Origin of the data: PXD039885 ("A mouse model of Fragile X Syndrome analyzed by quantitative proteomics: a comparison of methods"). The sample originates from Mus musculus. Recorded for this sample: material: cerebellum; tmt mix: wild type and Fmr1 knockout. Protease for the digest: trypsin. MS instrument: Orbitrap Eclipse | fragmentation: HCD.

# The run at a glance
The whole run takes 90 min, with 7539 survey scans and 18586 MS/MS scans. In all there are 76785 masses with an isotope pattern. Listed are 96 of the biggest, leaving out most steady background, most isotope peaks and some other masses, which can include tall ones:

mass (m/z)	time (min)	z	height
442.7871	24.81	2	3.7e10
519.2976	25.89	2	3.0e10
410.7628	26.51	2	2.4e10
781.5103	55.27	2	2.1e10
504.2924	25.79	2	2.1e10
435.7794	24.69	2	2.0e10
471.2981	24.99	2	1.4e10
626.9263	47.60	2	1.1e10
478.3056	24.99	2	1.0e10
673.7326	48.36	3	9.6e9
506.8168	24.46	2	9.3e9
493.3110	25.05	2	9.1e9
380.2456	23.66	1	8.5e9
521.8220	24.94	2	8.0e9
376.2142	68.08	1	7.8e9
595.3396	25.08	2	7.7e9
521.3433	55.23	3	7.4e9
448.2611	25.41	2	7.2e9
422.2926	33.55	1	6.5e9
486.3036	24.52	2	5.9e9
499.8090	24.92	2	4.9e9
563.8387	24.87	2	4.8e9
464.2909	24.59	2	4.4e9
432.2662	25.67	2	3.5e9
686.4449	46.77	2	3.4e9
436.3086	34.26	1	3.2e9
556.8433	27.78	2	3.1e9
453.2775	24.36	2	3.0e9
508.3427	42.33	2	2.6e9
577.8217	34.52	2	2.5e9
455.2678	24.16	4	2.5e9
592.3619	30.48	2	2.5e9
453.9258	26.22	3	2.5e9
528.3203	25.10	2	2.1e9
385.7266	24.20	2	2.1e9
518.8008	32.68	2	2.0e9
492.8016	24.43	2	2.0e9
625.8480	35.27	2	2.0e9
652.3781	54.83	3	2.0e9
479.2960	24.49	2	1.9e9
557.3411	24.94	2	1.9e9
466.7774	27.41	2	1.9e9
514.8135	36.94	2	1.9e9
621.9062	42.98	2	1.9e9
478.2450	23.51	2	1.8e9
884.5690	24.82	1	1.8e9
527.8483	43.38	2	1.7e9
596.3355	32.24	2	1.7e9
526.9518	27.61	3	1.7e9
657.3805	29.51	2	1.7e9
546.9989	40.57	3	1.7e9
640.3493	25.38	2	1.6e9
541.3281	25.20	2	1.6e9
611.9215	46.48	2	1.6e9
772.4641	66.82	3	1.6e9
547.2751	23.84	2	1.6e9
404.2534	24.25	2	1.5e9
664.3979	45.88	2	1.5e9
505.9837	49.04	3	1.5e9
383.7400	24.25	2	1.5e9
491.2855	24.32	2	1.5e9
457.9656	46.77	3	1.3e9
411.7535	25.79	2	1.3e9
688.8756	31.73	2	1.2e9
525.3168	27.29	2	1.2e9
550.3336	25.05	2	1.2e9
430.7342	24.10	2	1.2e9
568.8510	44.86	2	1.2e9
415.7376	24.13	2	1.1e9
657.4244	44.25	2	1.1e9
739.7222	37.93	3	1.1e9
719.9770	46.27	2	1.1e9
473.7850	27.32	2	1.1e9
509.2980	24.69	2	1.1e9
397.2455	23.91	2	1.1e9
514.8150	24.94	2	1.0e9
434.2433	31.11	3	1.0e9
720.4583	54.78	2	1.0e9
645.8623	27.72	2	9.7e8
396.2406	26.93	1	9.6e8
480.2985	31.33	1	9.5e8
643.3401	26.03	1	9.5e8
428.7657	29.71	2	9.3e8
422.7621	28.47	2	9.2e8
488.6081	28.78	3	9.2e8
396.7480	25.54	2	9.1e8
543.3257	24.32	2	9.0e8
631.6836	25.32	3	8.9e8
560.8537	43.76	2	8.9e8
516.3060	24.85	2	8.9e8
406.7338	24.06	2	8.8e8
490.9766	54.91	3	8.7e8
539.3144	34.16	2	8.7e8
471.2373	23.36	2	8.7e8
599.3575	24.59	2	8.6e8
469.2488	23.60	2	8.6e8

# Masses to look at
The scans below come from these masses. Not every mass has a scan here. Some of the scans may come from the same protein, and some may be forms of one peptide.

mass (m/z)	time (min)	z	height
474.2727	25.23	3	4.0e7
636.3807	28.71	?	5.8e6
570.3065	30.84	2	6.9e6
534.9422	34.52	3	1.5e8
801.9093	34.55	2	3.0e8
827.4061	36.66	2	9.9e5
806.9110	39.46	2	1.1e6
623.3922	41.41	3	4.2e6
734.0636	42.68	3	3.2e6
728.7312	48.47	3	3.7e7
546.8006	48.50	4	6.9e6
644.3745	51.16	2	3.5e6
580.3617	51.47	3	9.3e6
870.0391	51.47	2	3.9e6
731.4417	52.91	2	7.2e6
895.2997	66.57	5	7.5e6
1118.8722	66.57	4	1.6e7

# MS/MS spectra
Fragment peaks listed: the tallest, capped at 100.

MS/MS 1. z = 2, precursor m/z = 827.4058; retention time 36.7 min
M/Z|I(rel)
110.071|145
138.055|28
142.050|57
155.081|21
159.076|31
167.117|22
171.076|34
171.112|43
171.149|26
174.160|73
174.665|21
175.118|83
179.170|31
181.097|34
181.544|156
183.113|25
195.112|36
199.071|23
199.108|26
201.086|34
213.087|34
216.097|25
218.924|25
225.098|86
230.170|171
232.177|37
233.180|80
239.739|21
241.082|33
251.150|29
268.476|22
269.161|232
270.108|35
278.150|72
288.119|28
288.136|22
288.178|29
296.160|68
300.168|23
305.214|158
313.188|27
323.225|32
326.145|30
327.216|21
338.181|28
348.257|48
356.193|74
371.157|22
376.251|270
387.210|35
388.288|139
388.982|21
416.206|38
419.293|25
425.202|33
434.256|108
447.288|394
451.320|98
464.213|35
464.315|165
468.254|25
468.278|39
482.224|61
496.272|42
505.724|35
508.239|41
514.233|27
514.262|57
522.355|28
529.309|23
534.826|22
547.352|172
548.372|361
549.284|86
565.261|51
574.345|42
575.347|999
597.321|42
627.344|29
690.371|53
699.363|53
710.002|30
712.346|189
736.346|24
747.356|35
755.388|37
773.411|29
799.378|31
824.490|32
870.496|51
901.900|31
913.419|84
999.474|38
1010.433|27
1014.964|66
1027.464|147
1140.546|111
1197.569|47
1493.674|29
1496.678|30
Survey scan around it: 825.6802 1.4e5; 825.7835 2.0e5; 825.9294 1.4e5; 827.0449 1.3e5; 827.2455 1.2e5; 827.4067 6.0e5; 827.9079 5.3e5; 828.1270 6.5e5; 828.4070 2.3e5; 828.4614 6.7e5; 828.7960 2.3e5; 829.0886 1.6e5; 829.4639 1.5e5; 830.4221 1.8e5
First choice: [TMTpro]-YEDSNNLGTSHL
Confidence: 0.99
Alternative assignments: nothing close
From: Cytochrome b-c1 complex subunit 2, mitochondrial (Uqcrc2, Q9DB77)
Assignments: 269.161 [y2] | 356.193 [y3] | 514.262 [y5] | 627.344 [y6] | 468.278 [b1] | 597.321 [b2] | 712.346 [b3] | 799.378 [b4] | 913.419 [b5] | 1027.464 [b6] | 1140.546 [b7] | 1197.569 [b8] | 251.150 [y2-18] | 338.181 [y3-18] | 1010.433 [b6-17] | 999.474 [a6] | 110.071 [immonium H] | 305.214 [cleaved tag]

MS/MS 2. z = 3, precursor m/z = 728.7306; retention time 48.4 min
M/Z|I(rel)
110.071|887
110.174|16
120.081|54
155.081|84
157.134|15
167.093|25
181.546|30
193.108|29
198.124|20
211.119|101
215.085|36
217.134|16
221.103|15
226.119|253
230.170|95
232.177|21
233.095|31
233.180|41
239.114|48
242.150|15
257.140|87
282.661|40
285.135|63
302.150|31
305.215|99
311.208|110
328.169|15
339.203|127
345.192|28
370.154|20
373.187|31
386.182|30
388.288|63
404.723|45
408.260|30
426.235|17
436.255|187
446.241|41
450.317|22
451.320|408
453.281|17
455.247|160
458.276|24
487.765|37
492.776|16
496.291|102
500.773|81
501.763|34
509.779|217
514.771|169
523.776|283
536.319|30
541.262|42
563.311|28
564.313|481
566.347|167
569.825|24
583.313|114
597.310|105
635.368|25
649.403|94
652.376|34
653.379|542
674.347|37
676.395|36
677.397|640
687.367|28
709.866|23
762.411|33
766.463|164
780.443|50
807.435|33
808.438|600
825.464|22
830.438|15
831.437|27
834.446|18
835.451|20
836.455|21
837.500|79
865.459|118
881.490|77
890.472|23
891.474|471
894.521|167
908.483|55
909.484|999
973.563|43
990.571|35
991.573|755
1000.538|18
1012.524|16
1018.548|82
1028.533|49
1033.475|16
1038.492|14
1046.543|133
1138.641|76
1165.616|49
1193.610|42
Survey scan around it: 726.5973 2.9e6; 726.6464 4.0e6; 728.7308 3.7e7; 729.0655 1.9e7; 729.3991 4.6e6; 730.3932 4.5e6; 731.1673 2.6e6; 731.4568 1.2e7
First choice: [TMTpro]-MQIMTHFPGAISDK[TMTpro]
Confidence: 0.99
Alternative assignments: nothing close
From: D-beta-hydroxybutyrate dehydrogenase, mitochondrial (Bdh1, Q80XN0)
Assignments: 451.320 [y1] | 566.347 [y2] | 653.379 [y3] | 766.463 [y4] | 837.500 [y5] | 894.521 [y6] | 991.573 [y7] | 496.291 [y7^2+] | 1138.641 [y8] | 569.825 [y8^2+] | 436.255 [b1] | 564.313 [b2] | 677.397 [b3] | 808.438 [b4] | 909.484 [b5] | 1046.543 [b6] | 523.776 [b6^2+] | 1193.610 [b7] | 597.310 [b7^2+] | 674.347 [b9^2+] | 709.866 [b10^2+] | 635.368 [y3-18] | 973.563 [y7-18] | 891.474 [b5-18] | 1028.533 [b6-18] | 514.771 [b6-18^2+] | 408.260 [a1] | 536.319 [a2] | 649.403 [a3] | 780.443 [a4] | 881.490 [a5] | 1018.548 [a6] | 1165.616 [a7] | 155.081 [int(PG)] | 211.119 [int(TH-28)] | 215.085 [int(MT-18)] | 221.103 [int(TH-18)] | 226.119 [int(PGA)] | 233.095 [int(MT)] | 239.114 [int(TH)] | 242.150 [int(QI)] | 257.140 [int(HF-28)] | 285.135 [int(HF)] | 302.150 [int(FPG)] | 339.203 [int(PGAI)] | 370.154 [int(MTH)] | 373.187 [int(QIM)] | 386.182 [int(THF)] | 426.235 [int(PGAIS)] | 541.262 [int(PGAISD)] | 110.071 [immonium H] | 120.081 [immonium F] | 305.215 [cleaved tag]

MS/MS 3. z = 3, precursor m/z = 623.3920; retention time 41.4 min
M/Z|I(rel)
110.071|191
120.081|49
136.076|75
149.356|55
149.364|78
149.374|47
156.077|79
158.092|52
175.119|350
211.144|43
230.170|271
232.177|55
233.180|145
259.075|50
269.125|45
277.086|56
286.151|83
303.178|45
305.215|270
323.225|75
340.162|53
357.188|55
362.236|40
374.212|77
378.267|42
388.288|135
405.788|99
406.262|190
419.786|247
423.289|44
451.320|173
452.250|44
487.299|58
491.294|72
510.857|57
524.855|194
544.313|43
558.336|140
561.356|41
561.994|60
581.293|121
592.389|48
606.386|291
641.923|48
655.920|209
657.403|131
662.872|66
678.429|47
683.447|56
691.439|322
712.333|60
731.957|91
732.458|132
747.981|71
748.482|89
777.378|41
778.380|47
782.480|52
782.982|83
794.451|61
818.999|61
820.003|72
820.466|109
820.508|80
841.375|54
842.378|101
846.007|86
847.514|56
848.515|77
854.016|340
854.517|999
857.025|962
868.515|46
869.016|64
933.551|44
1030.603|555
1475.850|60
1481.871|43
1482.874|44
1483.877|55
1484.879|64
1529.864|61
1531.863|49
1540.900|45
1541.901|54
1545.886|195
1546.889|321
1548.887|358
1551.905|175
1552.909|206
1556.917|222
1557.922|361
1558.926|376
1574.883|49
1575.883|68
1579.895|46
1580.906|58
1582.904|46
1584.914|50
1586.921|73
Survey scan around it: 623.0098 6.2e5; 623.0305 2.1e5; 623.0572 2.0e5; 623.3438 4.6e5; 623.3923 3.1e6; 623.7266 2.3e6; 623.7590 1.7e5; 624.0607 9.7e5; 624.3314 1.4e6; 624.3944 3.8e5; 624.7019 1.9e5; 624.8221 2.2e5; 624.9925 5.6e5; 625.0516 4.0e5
First choice: [TMTpro]-TK[TMTpro]PLYVALAQR
Confidence: 0.99
Alternative assignments: nothing close
From: Polyadenylate-binding protein 1 (Pabpc1, P29341) (or a close relative)
Assignments: 175.119 [y1] | 303.178 [y2] | 374.212 [y3] | 487.299 [y4] | 558.336 [y5] | 657.403 [y6] | 820.466 [y7] | 933.551 [y8] | 1030.603 [y9] | 731.957 [y10^2+] | 406.262 [b1] | 419.786 [b2^2+] | 524.855 [b4^2+] | 606.386 [b5^2+] | 655.920 [b6^2+] | 691.439 [b7^2+] | 747.981 [b8^2+] | 158.092 [y1-17] | 286.151 [y2-17] | 357.188 [y3-17] | 378.267 [a1] | 544.313 [int(PLYVA)] | 136.076 [immonium Y] | 305.215 [cleaved tag] | 732.458 [y10^2+ isotope] | 748.482 [b8^2+ isotope]

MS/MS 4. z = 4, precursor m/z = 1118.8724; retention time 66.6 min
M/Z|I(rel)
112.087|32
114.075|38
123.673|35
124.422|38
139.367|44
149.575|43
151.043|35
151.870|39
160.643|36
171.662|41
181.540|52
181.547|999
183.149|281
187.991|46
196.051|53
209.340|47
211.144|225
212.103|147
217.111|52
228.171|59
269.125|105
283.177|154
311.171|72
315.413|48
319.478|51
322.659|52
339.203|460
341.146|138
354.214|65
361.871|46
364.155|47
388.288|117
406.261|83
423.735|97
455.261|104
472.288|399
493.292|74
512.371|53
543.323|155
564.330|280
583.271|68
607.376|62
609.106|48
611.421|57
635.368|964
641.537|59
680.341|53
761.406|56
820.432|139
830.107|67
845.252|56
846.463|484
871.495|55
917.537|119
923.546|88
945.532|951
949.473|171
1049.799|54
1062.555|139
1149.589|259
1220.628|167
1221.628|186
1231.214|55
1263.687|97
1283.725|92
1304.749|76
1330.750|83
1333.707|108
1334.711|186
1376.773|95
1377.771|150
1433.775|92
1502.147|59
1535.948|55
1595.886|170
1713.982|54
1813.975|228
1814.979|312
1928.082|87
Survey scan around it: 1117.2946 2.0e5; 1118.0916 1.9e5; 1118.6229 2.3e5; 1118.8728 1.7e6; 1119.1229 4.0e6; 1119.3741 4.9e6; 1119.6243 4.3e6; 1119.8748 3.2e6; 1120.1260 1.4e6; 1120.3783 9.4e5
First choice: [TMTpro]-TSAAPGGVPLQPQDLEFTK[TMTpro]LPNGLVIASLENYAPLSR
Confidence: 0.90
Alternative assignments: nothing close
From: Cytochrome b-c1 complex subunit 2, mitochondrial (Uqcrc2, Q9DB77)
Assignments: 472.288 [y4] | 543.323 [y5] | 820.432 [y7] | 949.473 [y8] | 1062.555 [y9] | 1149.589 [y10] | 1220.628 [y11] | 1333.707 [y12] | 1813.975 [y17] | 406.261 [b1] | 493.292 [b2] | 564.330 [b3] | 635.368 [b4] | 846.463 [b7] | 945.532 [b8] | 1283.725 [b11] | 455.261 [y4-17] | 607.376 [a4] | 917.537 [a8] | 183.149 [int(PL-28)] | 211.144 [int(PL)] | 212.103 [int(PN)] | 269.125 [int(PNG)] | 311.171 [int(PGGV)] | 339.203 [int(PLQ)] | 341.146 [int(PQD)] | 583.271 [int(PQDLE)] | 112.087 [immonium R-17] | 1221.628 [y11 isotope] | 1814.979 [y17 isotope]

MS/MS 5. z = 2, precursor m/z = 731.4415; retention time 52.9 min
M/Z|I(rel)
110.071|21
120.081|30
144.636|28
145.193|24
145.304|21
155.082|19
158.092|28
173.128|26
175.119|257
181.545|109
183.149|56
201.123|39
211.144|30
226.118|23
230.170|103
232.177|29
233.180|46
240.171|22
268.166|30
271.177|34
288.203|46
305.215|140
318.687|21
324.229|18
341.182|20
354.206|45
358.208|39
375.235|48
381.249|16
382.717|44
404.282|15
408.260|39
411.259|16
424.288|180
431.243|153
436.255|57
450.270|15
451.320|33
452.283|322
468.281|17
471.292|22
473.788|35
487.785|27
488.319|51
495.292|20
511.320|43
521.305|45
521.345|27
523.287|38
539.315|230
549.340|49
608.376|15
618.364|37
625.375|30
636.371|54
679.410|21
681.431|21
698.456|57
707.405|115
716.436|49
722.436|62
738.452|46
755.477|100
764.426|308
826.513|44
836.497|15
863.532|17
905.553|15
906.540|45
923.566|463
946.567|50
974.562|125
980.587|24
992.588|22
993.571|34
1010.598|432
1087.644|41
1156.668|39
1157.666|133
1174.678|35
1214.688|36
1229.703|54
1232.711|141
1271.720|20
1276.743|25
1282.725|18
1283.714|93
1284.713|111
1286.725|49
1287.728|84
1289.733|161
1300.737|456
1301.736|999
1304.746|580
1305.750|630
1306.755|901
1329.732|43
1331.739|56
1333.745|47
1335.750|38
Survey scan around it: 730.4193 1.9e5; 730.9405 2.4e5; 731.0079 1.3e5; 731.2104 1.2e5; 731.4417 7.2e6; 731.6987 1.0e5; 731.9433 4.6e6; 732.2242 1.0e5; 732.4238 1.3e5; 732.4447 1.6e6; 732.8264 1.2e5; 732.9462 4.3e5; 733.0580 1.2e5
First choice: [TMTpro]-FSPAGPILSIR
Confidence: 0.99
Alternative assignments: nothing close
From: Polyadenylate-binding protein 1 (Pabpc1, P29341)
Assignments: 175.119 [y1] | 288.203 [y2] | 375.235 [y3] | 488.319 [y4] | 698.456 [y6] | 755.477 [y7] | 826.513 [y8] | 923.566 [y9] | 1010.598 [y10] | 452.283 [b1] | 539.315 [b2] | 636.371 [b3] | 707.405 [b4] | 764.426 [b5] | 974.562 [b7] | 1087.644 [b8] | 1174.678 [b9] | 158.092 [y1-17] | 271.177 [y2-17] | 358.208 [y3-17] | 471.292 [y4-17] | 681.431 [y6-17] | 738.452 [y7-17] | 905.553 [y9-18] | 906.540 [y9-17] | 992.588 [y10-18] | 993.571 [y10-17] | 521.305 [b2-18] | 1156.668 [b9-18] | 424.288 [a1] | 511.320 [a2] | 608.376 [a3] | 679.410 [a4] | 946.567 [a7] | 722.436 [parent-18^2+] | 226.118 [int(PAG)] | 268.166 [int(GPI)] | 324.229 [int(PIL)] | 381.249 [int(GPIL)] | 411.259 [int(PILS)] | 436.255 [int(PAGPI)] | 549.340 [int(PAGPIL)] | 120.081 [immonium F] | 305.215 [cleaved tag]

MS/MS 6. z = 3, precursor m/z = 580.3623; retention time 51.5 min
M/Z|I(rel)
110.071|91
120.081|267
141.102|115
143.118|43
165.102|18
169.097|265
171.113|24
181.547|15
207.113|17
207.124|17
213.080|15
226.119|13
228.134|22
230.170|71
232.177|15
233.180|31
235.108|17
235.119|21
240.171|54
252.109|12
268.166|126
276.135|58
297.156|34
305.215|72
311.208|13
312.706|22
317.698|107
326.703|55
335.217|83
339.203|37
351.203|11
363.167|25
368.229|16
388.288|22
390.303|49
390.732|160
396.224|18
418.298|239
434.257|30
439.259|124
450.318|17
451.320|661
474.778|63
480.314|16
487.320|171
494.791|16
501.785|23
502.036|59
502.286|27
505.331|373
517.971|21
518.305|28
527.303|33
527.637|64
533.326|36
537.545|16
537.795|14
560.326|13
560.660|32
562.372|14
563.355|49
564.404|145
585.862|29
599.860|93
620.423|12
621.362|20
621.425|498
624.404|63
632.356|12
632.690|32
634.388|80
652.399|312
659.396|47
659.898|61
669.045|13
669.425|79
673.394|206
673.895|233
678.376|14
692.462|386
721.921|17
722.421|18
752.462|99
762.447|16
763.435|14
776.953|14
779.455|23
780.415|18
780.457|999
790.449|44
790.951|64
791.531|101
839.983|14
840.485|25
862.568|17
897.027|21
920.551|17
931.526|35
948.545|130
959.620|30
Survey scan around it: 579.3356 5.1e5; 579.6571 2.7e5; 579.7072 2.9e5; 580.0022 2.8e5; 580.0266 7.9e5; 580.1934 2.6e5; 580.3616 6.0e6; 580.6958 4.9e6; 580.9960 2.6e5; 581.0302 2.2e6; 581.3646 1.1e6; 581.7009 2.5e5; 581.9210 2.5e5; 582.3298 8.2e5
First choice: [TMTpro]-ISFQPAVAGIK[TMTpro]
Confidence: 0.99
Alternative assignments: nothing close
From: Integral membrane protein 2C (Itm2c, Q91VK4)
Assignments: 451.320 [y1] | 564.404 [y2] | 621.425 [y3] | 692.462 [y4] | 791.531 [y5] | 862.568 [y6] | 959.620 [y7] | 480.314 [y7^2+] | 418.298 [b1] | 505.331 [b2] | 652.399 [b3] | 780.457 [b4] | 948.545 [b6] | 487.320 [b2-18] | 634.388 [b3-18] | 762.447 [b4-18] | 763.435 [b4-17] | 931.526 [b6-17] | 390.303 [a1] | 624.404 [a3] | 752.462 [a4] | 920.551 [a6] | 141.102 [int(PA-28)] | 143.118 [int(AV-28)] | 169.097 [int(PA)] | 171.113 [int(AV)] | 207.113 [int(SF-28)] | 226.119 [int(QP)] | 228.134 [int(VAG)] | 235.108 [int(SF)] | 268.166 [int(PAV)] | 276.135 [int(FQ)] | 297.156 [int(QPA)] | 339.203 [int(PAVA)] | 363.167 [int(SFQ)] | 396.224 [int(QPAV)] | 120.081 [immonium F] | 305.215 [cleaved tag]

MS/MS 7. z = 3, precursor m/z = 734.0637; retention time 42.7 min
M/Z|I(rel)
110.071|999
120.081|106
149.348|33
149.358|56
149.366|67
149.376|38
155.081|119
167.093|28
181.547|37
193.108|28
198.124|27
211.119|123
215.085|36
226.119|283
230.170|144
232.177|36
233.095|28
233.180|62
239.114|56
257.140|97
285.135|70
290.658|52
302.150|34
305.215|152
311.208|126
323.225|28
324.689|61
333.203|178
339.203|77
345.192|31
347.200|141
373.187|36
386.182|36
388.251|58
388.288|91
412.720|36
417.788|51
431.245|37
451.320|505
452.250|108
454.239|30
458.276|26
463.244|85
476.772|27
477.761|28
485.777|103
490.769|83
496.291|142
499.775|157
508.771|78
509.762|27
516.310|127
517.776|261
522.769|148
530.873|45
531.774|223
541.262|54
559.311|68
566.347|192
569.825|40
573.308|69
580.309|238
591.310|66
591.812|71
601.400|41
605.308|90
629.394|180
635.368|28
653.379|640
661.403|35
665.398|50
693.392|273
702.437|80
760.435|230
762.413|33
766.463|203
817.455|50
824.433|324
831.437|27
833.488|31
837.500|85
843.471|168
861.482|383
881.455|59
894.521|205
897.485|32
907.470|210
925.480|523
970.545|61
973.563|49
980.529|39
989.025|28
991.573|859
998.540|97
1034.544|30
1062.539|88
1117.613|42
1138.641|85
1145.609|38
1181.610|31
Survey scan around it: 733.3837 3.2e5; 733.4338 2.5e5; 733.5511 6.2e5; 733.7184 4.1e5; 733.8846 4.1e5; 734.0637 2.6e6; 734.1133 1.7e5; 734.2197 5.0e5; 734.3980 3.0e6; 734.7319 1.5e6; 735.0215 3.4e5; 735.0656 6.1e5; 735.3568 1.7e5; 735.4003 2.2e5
Compared with scan 2, this peptide measures about 16.00 Da heavier. Shared peaks include that scan's y3, y4, y5, y6, y7, y7^2+, y8 and y8^2+. Moved by the same mass: scan 2's b1 to 452.250, b2 to 580.309, b3 to 693.392, b4 to 824.433, b5 to 925.480.
First choice: [TMTpro]-M[Oxidation]QIMTHFPGAISDK[TMTpro]
Confidence: 0.99
Alternative assignments: nothing close
From: D-beta-hydroxybutyrate dehydrogenase, mitochondrial (Bdh1, Q80XN0)
Assignments: 451.320 [y1] | 566.347 [y2] | 653.379 [y3] | 766.463 [y4] | 837.500 [y5] | 894.521 [y6] | 991.573 [y7] | 496.291 [y7^2+] | 1138.641 [y8] | 569.825 [y8^2+] | 452.250 [b1] | 580.309 [b2] | 693.392 [b3] | 824.433 [b4] | 925.480 [b5] | 1062.539 [b6] | 531.774 [b6^2+] | 605.308 [b7^2+] | 635.368 [y3-18] | 973.563 [y7-18] | 516.310 [b2-64] | 629.394 [b3-64] | 760.435 [b4-64] | 861.482 [b5-64] | 907.470 [b5-18] | 998.540 [b6-64] | 522.769 [b6-18^2+] | 1145.609 [b7-64] | 665.398 [a3] | 897.485 [a5] | 1034.544 [a6] | 155.081 [int(PG)] | 211.119 [int(TH-28)] | 215.085 [int(MT-18)] | 226.119 [int(PGA)] | 233.095 [int(MT)] | 239.114 [int(TH)] | 257.140 [int(HF-28)] | 285.135 [int(HF)] | 302.150 [int(FPG)] | 339.203 [int(PGAI)] | 373.187 [int(QIM)] | 386.182 [int(THF)] | 541.262 [int(PGAISD)] | 110.071 [immonium H] | 120.081 [immonium F] | 305.215 [cleaved tag]

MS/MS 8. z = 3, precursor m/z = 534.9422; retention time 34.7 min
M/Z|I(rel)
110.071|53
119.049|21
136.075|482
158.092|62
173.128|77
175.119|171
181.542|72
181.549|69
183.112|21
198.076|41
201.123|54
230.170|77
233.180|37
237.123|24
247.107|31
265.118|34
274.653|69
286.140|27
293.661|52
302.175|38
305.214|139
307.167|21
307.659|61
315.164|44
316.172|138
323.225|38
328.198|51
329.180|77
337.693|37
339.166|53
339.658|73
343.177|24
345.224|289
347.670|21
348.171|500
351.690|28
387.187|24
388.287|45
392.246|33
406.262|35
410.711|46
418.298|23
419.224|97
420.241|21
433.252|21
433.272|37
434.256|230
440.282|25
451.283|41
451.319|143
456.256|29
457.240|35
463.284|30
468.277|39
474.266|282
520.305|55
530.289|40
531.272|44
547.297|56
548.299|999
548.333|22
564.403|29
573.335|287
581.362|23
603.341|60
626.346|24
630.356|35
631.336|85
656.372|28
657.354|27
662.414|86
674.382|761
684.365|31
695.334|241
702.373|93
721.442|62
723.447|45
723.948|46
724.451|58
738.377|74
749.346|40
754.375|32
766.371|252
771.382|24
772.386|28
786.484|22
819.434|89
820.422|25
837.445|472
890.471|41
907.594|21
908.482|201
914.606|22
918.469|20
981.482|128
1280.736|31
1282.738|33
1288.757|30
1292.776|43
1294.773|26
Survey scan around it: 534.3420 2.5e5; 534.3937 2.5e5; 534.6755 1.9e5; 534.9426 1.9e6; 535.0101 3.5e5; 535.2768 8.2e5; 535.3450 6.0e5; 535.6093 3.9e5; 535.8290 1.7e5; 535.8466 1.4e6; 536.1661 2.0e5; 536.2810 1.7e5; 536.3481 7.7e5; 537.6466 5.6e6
First choice: [TMTpro]-ENM[Oxidation]AYTVEGIR
Confidence: 0.99
Alternative assignments: nothing close
From: Cytochrome b-c1 complex subunit 2, mitochondrial (Uqcrc2, Q9DB77)
Assignments: 175.119 [y1] | 345.224 [y3] | 474.266 [y4] | 573.335 [y5] | 674.382 [y6] | 337.693 [y6^2+] | 837.445 [y7] | 419.224 [y7^2+] | 908.482 [y8] | 434.256 [b1] | 548.299 [b2] | 695.334 [b3] | 766.371 [b4] | 158.092 [y1-17] | 328.198 [y3-17] | 456.256 [y4-18] | 457.240 [y4-17] | 656.372 [y6-18] | 657.354 [y6-17] | 329.180 [y6-17^2+] | 819.434 [y7-18] | 820.422 [y7-17] | 410.711 [y7-17^2+] | 890.471 [y8-18] | 530.289 [b2-18] | 531.272 [b2-17] | 631.336 [b3-64] | 702.373 [b4-64] | 749.346 [b4-17] | 406.262 [a1] | 520.305 [a2] | 738.377 [a4] | 173.128 [int(TV-28)] | 183.112 [int(TV-18)] | 201.123 [int(TV)] | 237.123 [int(YT-28)] | 247.107 [int(YT-18)] | 265.118 [int(YT)] | 286.140 [int(VEG)] | 387.187 [int(TVEG)] | 136.075 [immonium Y] | 305.214 [cleaved tag]

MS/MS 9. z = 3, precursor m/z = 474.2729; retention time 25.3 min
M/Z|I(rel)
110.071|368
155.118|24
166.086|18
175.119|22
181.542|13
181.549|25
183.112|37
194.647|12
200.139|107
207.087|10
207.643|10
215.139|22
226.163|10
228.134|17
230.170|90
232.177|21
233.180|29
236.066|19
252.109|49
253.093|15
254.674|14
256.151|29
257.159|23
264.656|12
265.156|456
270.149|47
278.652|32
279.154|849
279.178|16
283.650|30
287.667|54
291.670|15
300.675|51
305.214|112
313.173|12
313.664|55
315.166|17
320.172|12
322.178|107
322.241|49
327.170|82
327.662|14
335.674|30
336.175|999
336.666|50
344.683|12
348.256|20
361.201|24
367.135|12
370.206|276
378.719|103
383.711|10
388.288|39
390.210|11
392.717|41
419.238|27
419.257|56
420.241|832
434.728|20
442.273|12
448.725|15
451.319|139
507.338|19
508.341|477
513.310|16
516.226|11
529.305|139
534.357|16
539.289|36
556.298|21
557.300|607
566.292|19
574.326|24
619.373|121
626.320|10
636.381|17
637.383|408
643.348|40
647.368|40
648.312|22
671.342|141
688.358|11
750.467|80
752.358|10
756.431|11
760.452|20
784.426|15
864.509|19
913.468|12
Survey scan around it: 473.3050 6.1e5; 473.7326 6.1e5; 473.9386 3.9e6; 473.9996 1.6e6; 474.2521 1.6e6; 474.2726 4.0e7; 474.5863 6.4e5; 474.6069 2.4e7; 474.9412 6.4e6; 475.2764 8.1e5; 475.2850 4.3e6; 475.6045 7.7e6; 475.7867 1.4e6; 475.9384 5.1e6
First choice: [TMTpro]-DHNIEGK[TMTpro]
Confidence: 0.99
Alternative assignments: nothing close
From: Phospholipase A-2-activating protein (Plaa, P27612)
Assignments: 451.319 [y1] | 226.163 [y1^2+] | 508.341 [y2] | 254.674 [y2^2+] | 637.383 [y3] | 750.467 [y4] | 864.509 [y5] | 420.241 [b1] | 557.300 [b2] | 279.154 [b2^2+] | 671.342 [b3] | 336.175 [b3^2+] | 784.426 [b4] | 392.717 [b4^2+] | 913.468 [b5] | 619.373 [y3-18] | 539.289 [b2-18] | 270.149 [b2-18^2+] | 327.170 [b3-18^2+] | 327.662 [b3-17^2+] | 383.711 [b4-18^2+] | 448.725 [b5-17^2+] | 529.305 [a2] | 643.348 [a3] | 756.431 [a4] | 200.139 [int(NI-28)] | 228.134 [int(NI)] | 252.109 [int(HN)] | 110.071 [immonium H] | 305.214 [cleaved tag]

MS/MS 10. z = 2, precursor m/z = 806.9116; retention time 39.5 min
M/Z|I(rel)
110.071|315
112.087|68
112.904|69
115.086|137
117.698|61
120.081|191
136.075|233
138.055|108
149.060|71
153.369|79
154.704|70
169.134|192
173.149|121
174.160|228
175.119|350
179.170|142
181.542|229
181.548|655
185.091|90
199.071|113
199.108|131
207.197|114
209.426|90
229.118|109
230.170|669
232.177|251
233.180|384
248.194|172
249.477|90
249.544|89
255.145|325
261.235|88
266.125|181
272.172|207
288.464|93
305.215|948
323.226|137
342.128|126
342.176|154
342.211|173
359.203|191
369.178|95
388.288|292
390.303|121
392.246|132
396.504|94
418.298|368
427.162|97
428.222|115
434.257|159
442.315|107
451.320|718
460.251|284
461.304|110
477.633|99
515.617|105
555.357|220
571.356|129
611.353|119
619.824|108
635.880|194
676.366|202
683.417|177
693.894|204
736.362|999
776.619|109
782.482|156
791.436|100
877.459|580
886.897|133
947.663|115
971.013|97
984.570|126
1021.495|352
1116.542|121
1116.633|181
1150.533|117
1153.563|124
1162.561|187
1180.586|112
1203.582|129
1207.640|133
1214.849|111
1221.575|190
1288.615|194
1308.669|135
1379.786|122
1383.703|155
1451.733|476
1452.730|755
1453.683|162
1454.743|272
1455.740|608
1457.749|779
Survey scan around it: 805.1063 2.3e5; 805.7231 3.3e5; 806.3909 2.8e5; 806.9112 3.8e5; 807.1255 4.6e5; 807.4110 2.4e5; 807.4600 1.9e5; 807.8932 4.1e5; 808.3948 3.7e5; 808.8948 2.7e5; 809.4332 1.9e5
First choice: [TMTpro]-SAEGLDFETSPR
Confidence: 0.99
Alternative assignments: nothing close
From: Protocadherin-16 (Dchs1, E9PVD3)
Assignments: 175.119 [y1] | 272.172 [y2] | 359.203 [y3] | 460.251 [y4] | 736.362 [y6] | 1021.495 [y9] | 1150.533 [y10] | 1221.575 [y11] | 392.246 [b1] | 877.459 [b6] | 1153.563 [b8] | 255.145 [y2-17] | 342.176 [y3-17] | 112.087 [immonium R-17] | 120.081 [immonium F] | 305.215 [cleaved tag]

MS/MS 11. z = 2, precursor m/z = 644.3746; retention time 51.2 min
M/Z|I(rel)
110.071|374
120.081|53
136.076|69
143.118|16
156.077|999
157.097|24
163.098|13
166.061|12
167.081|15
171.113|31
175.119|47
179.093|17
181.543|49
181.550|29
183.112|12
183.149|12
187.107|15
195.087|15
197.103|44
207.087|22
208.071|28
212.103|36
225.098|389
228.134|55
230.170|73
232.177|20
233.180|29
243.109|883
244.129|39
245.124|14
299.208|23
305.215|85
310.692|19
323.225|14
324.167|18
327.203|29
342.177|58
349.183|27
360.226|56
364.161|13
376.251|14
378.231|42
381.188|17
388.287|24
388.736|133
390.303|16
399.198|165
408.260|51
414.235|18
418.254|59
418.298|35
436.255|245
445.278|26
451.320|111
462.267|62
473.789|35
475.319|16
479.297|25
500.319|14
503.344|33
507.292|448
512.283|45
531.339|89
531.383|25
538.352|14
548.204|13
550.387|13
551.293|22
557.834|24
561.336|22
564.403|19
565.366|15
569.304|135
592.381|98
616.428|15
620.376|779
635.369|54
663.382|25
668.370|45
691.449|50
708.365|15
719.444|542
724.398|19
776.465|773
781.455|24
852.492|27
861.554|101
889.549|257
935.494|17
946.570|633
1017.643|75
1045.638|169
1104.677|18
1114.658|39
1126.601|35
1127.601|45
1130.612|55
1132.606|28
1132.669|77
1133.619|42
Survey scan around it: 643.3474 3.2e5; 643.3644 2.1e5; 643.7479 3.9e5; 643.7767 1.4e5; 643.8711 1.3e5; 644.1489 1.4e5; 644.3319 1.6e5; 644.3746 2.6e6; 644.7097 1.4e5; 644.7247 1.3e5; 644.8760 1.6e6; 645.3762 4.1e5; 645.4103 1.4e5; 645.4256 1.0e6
First choice: [TMTpro]-MALVGLGVSH
Confidence: 0.99
Alternative assignments: nothing close
From: Cytochrome b-c1 complex subunit 2, mitochondrial (Uqcrc2, Q9DB77)
Assignments: 156.077 [y1] | 243.109 [y2] | 342.177 [y3] | 399.198 [y4] | 512.283 [y5] | 569.304 [y6] | 668.370 [y7] | 781.455 [y8] | 852.492 [y9] | 436.255 [b1] | 507.292 [b2] | 620.376 [b3] | 719.444 [b4] | 776.465 [b5] | 889.549 [b6] | 946.570 [b7] | 1045.638 [b8] | 1132.669 [b9] | 225.098 [y2-18] | 324.167 [y3-18] | 381.188 [y4-18] | 551.293 [y6-18] | 1114.658 [b9-18] | 408.260 [a1] | 479.297 [a2] | 592.381 [a3] | 691.449 [a4] | 861.554 [a6] | 1017.643 [a8] | 1104.677 [a9] | 635.369 [parent-18^2+] | 143.118 [int(GL-28)] | 157.097 [int(VG)] | 171.113 [int(GL)] | 187.107 [int(VS)] | 228.134 [int(GLG)] | 244.129 [int(GVS)] | 327.203 [int(VGLG)] | 110.071 [immonium H] | 305.215 [cleaved tag]

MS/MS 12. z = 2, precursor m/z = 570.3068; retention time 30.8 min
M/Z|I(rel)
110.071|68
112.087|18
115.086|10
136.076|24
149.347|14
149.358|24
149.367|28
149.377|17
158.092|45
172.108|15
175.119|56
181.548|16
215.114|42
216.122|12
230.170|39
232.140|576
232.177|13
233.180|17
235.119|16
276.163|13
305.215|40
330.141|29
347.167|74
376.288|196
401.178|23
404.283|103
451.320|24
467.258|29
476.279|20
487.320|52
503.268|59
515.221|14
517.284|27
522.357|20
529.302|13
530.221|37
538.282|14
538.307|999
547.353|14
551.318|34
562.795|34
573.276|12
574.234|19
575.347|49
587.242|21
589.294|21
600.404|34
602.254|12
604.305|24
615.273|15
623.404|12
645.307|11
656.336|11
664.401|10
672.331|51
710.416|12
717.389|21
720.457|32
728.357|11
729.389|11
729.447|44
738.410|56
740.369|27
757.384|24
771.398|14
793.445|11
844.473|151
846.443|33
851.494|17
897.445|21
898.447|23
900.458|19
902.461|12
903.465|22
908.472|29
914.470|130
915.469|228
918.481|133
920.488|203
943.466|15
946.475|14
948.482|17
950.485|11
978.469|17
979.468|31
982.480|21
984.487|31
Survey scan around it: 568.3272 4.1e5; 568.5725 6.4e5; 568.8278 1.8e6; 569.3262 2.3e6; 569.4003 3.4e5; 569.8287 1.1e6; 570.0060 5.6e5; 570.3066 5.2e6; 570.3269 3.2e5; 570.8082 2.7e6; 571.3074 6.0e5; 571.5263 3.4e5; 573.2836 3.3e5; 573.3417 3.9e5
First choice: [TMTpro]-VM[Oxidation]LEDGR
Confidence: 0.99
Alternative assignments: nothing close
From: Polyadenylate-binding protein (Pabpc4, Q6PHQ9)
Assignments: 175.119 [y1] | 232.140 [y2] | 347.167 [y3] | 589.294 [y5] | 404.283 [b1] | 551.318 [b2] | 664.401 [b3] | 793.445 [b4] | 908.472 [b5] | 158.092 [y1-17] | 215.114 [y2-17] | 330.141 [y3-17] | 672.331 [y6-64] | 487.320 [b2-64] | 600.404 [b3-64] | 729.447 [b4-64] | 844.473 [b5-64] | 376.288 [a1] | 538.307 [parent-64^2+] | 112.087 [immonium R-17] | 305.215 [cleaved tag]

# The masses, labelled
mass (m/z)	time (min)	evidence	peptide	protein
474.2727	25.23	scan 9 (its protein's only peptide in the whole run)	[TMTpro]-DHNIEGK[TMTpro]	Plaa (rests on one peptide)
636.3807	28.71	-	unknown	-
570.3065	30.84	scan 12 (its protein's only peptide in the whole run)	[TMTpro]-VM[Oxidation]LEDGR	Pabpc4 (rests on one peptide)
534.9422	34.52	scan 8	[TMTpro]-ENM[Oxidation]AYTVEGIR	Uqcrc2
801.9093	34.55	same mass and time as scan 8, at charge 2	[TMTpro]-ENM[Oxidation]AYTVEGIR	Uqcrc2
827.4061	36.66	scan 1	[TMTpro]-YEDSNNLGTSHL	Uqcrc2
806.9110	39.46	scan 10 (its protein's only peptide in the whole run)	[TMTpro]-SAEGLDFETSPR	Dchs1 (rests on one peptide)
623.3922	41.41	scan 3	[TMTpro]-TK[TMTpro]PLYVALAQR	Pabpc1 (or a close relative)
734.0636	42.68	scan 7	[TMTpro]-M[Oxidation]QIMTHFPGAISDK[TMTpro]	Bdh1
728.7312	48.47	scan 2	[TMTpro]-MQIMTHFPGAISDK[TMTpro]	Bdh1
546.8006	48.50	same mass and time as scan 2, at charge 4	[TMTpro]-MQIMTHFPGAISDK[TMTpro]	Bdh1
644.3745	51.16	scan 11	[TMTpro]-MALVGLGVSH	Uqcrc2
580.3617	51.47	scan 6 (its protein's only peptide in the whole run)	[TMTpro]-ISFQPAVAGIK[TMTpro]	Itm2c (rests on one peptide)
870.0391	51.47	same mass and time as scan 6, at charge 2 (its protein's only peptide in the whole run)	[TMTpro]-ISFQPAVAGIK[TMTpro]	Itm2c (rests on one peptide)
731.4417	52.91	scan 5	[TMTpro]-FSPAGPILSIR	Pabpc1
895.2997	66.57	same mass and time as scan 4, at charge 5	[TMTpro]-TSAAPGGVPLQPQDLEFTK[TMTpro]LPNGLVIASLENYAPLSR	Uqcrc2
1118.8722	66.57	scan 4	[TMTpro]-TSAAPGGVPLQPQDLEFTK[TMTpro]LPNGLVIASLENYAPLSR	Uqcrc2

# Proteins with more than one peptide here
- Scans 1, 4, 8 and 11: 4 peptides of Cytochrome b-c1 complex subunit 2, mitochondrial (Uqcrc2, Q9DB77). These scans cover residues 24-60, 71-82, 117-127 and 218-227 of its 453 residues.
- Scans 3 and 5: 2 peptides of Polyadenylate-binding protein 1 (Pabpc1, P29341). These scans cover residues 31-41 and 360-370 of its 636 residues. 1 of the peptides could also come from a close relative.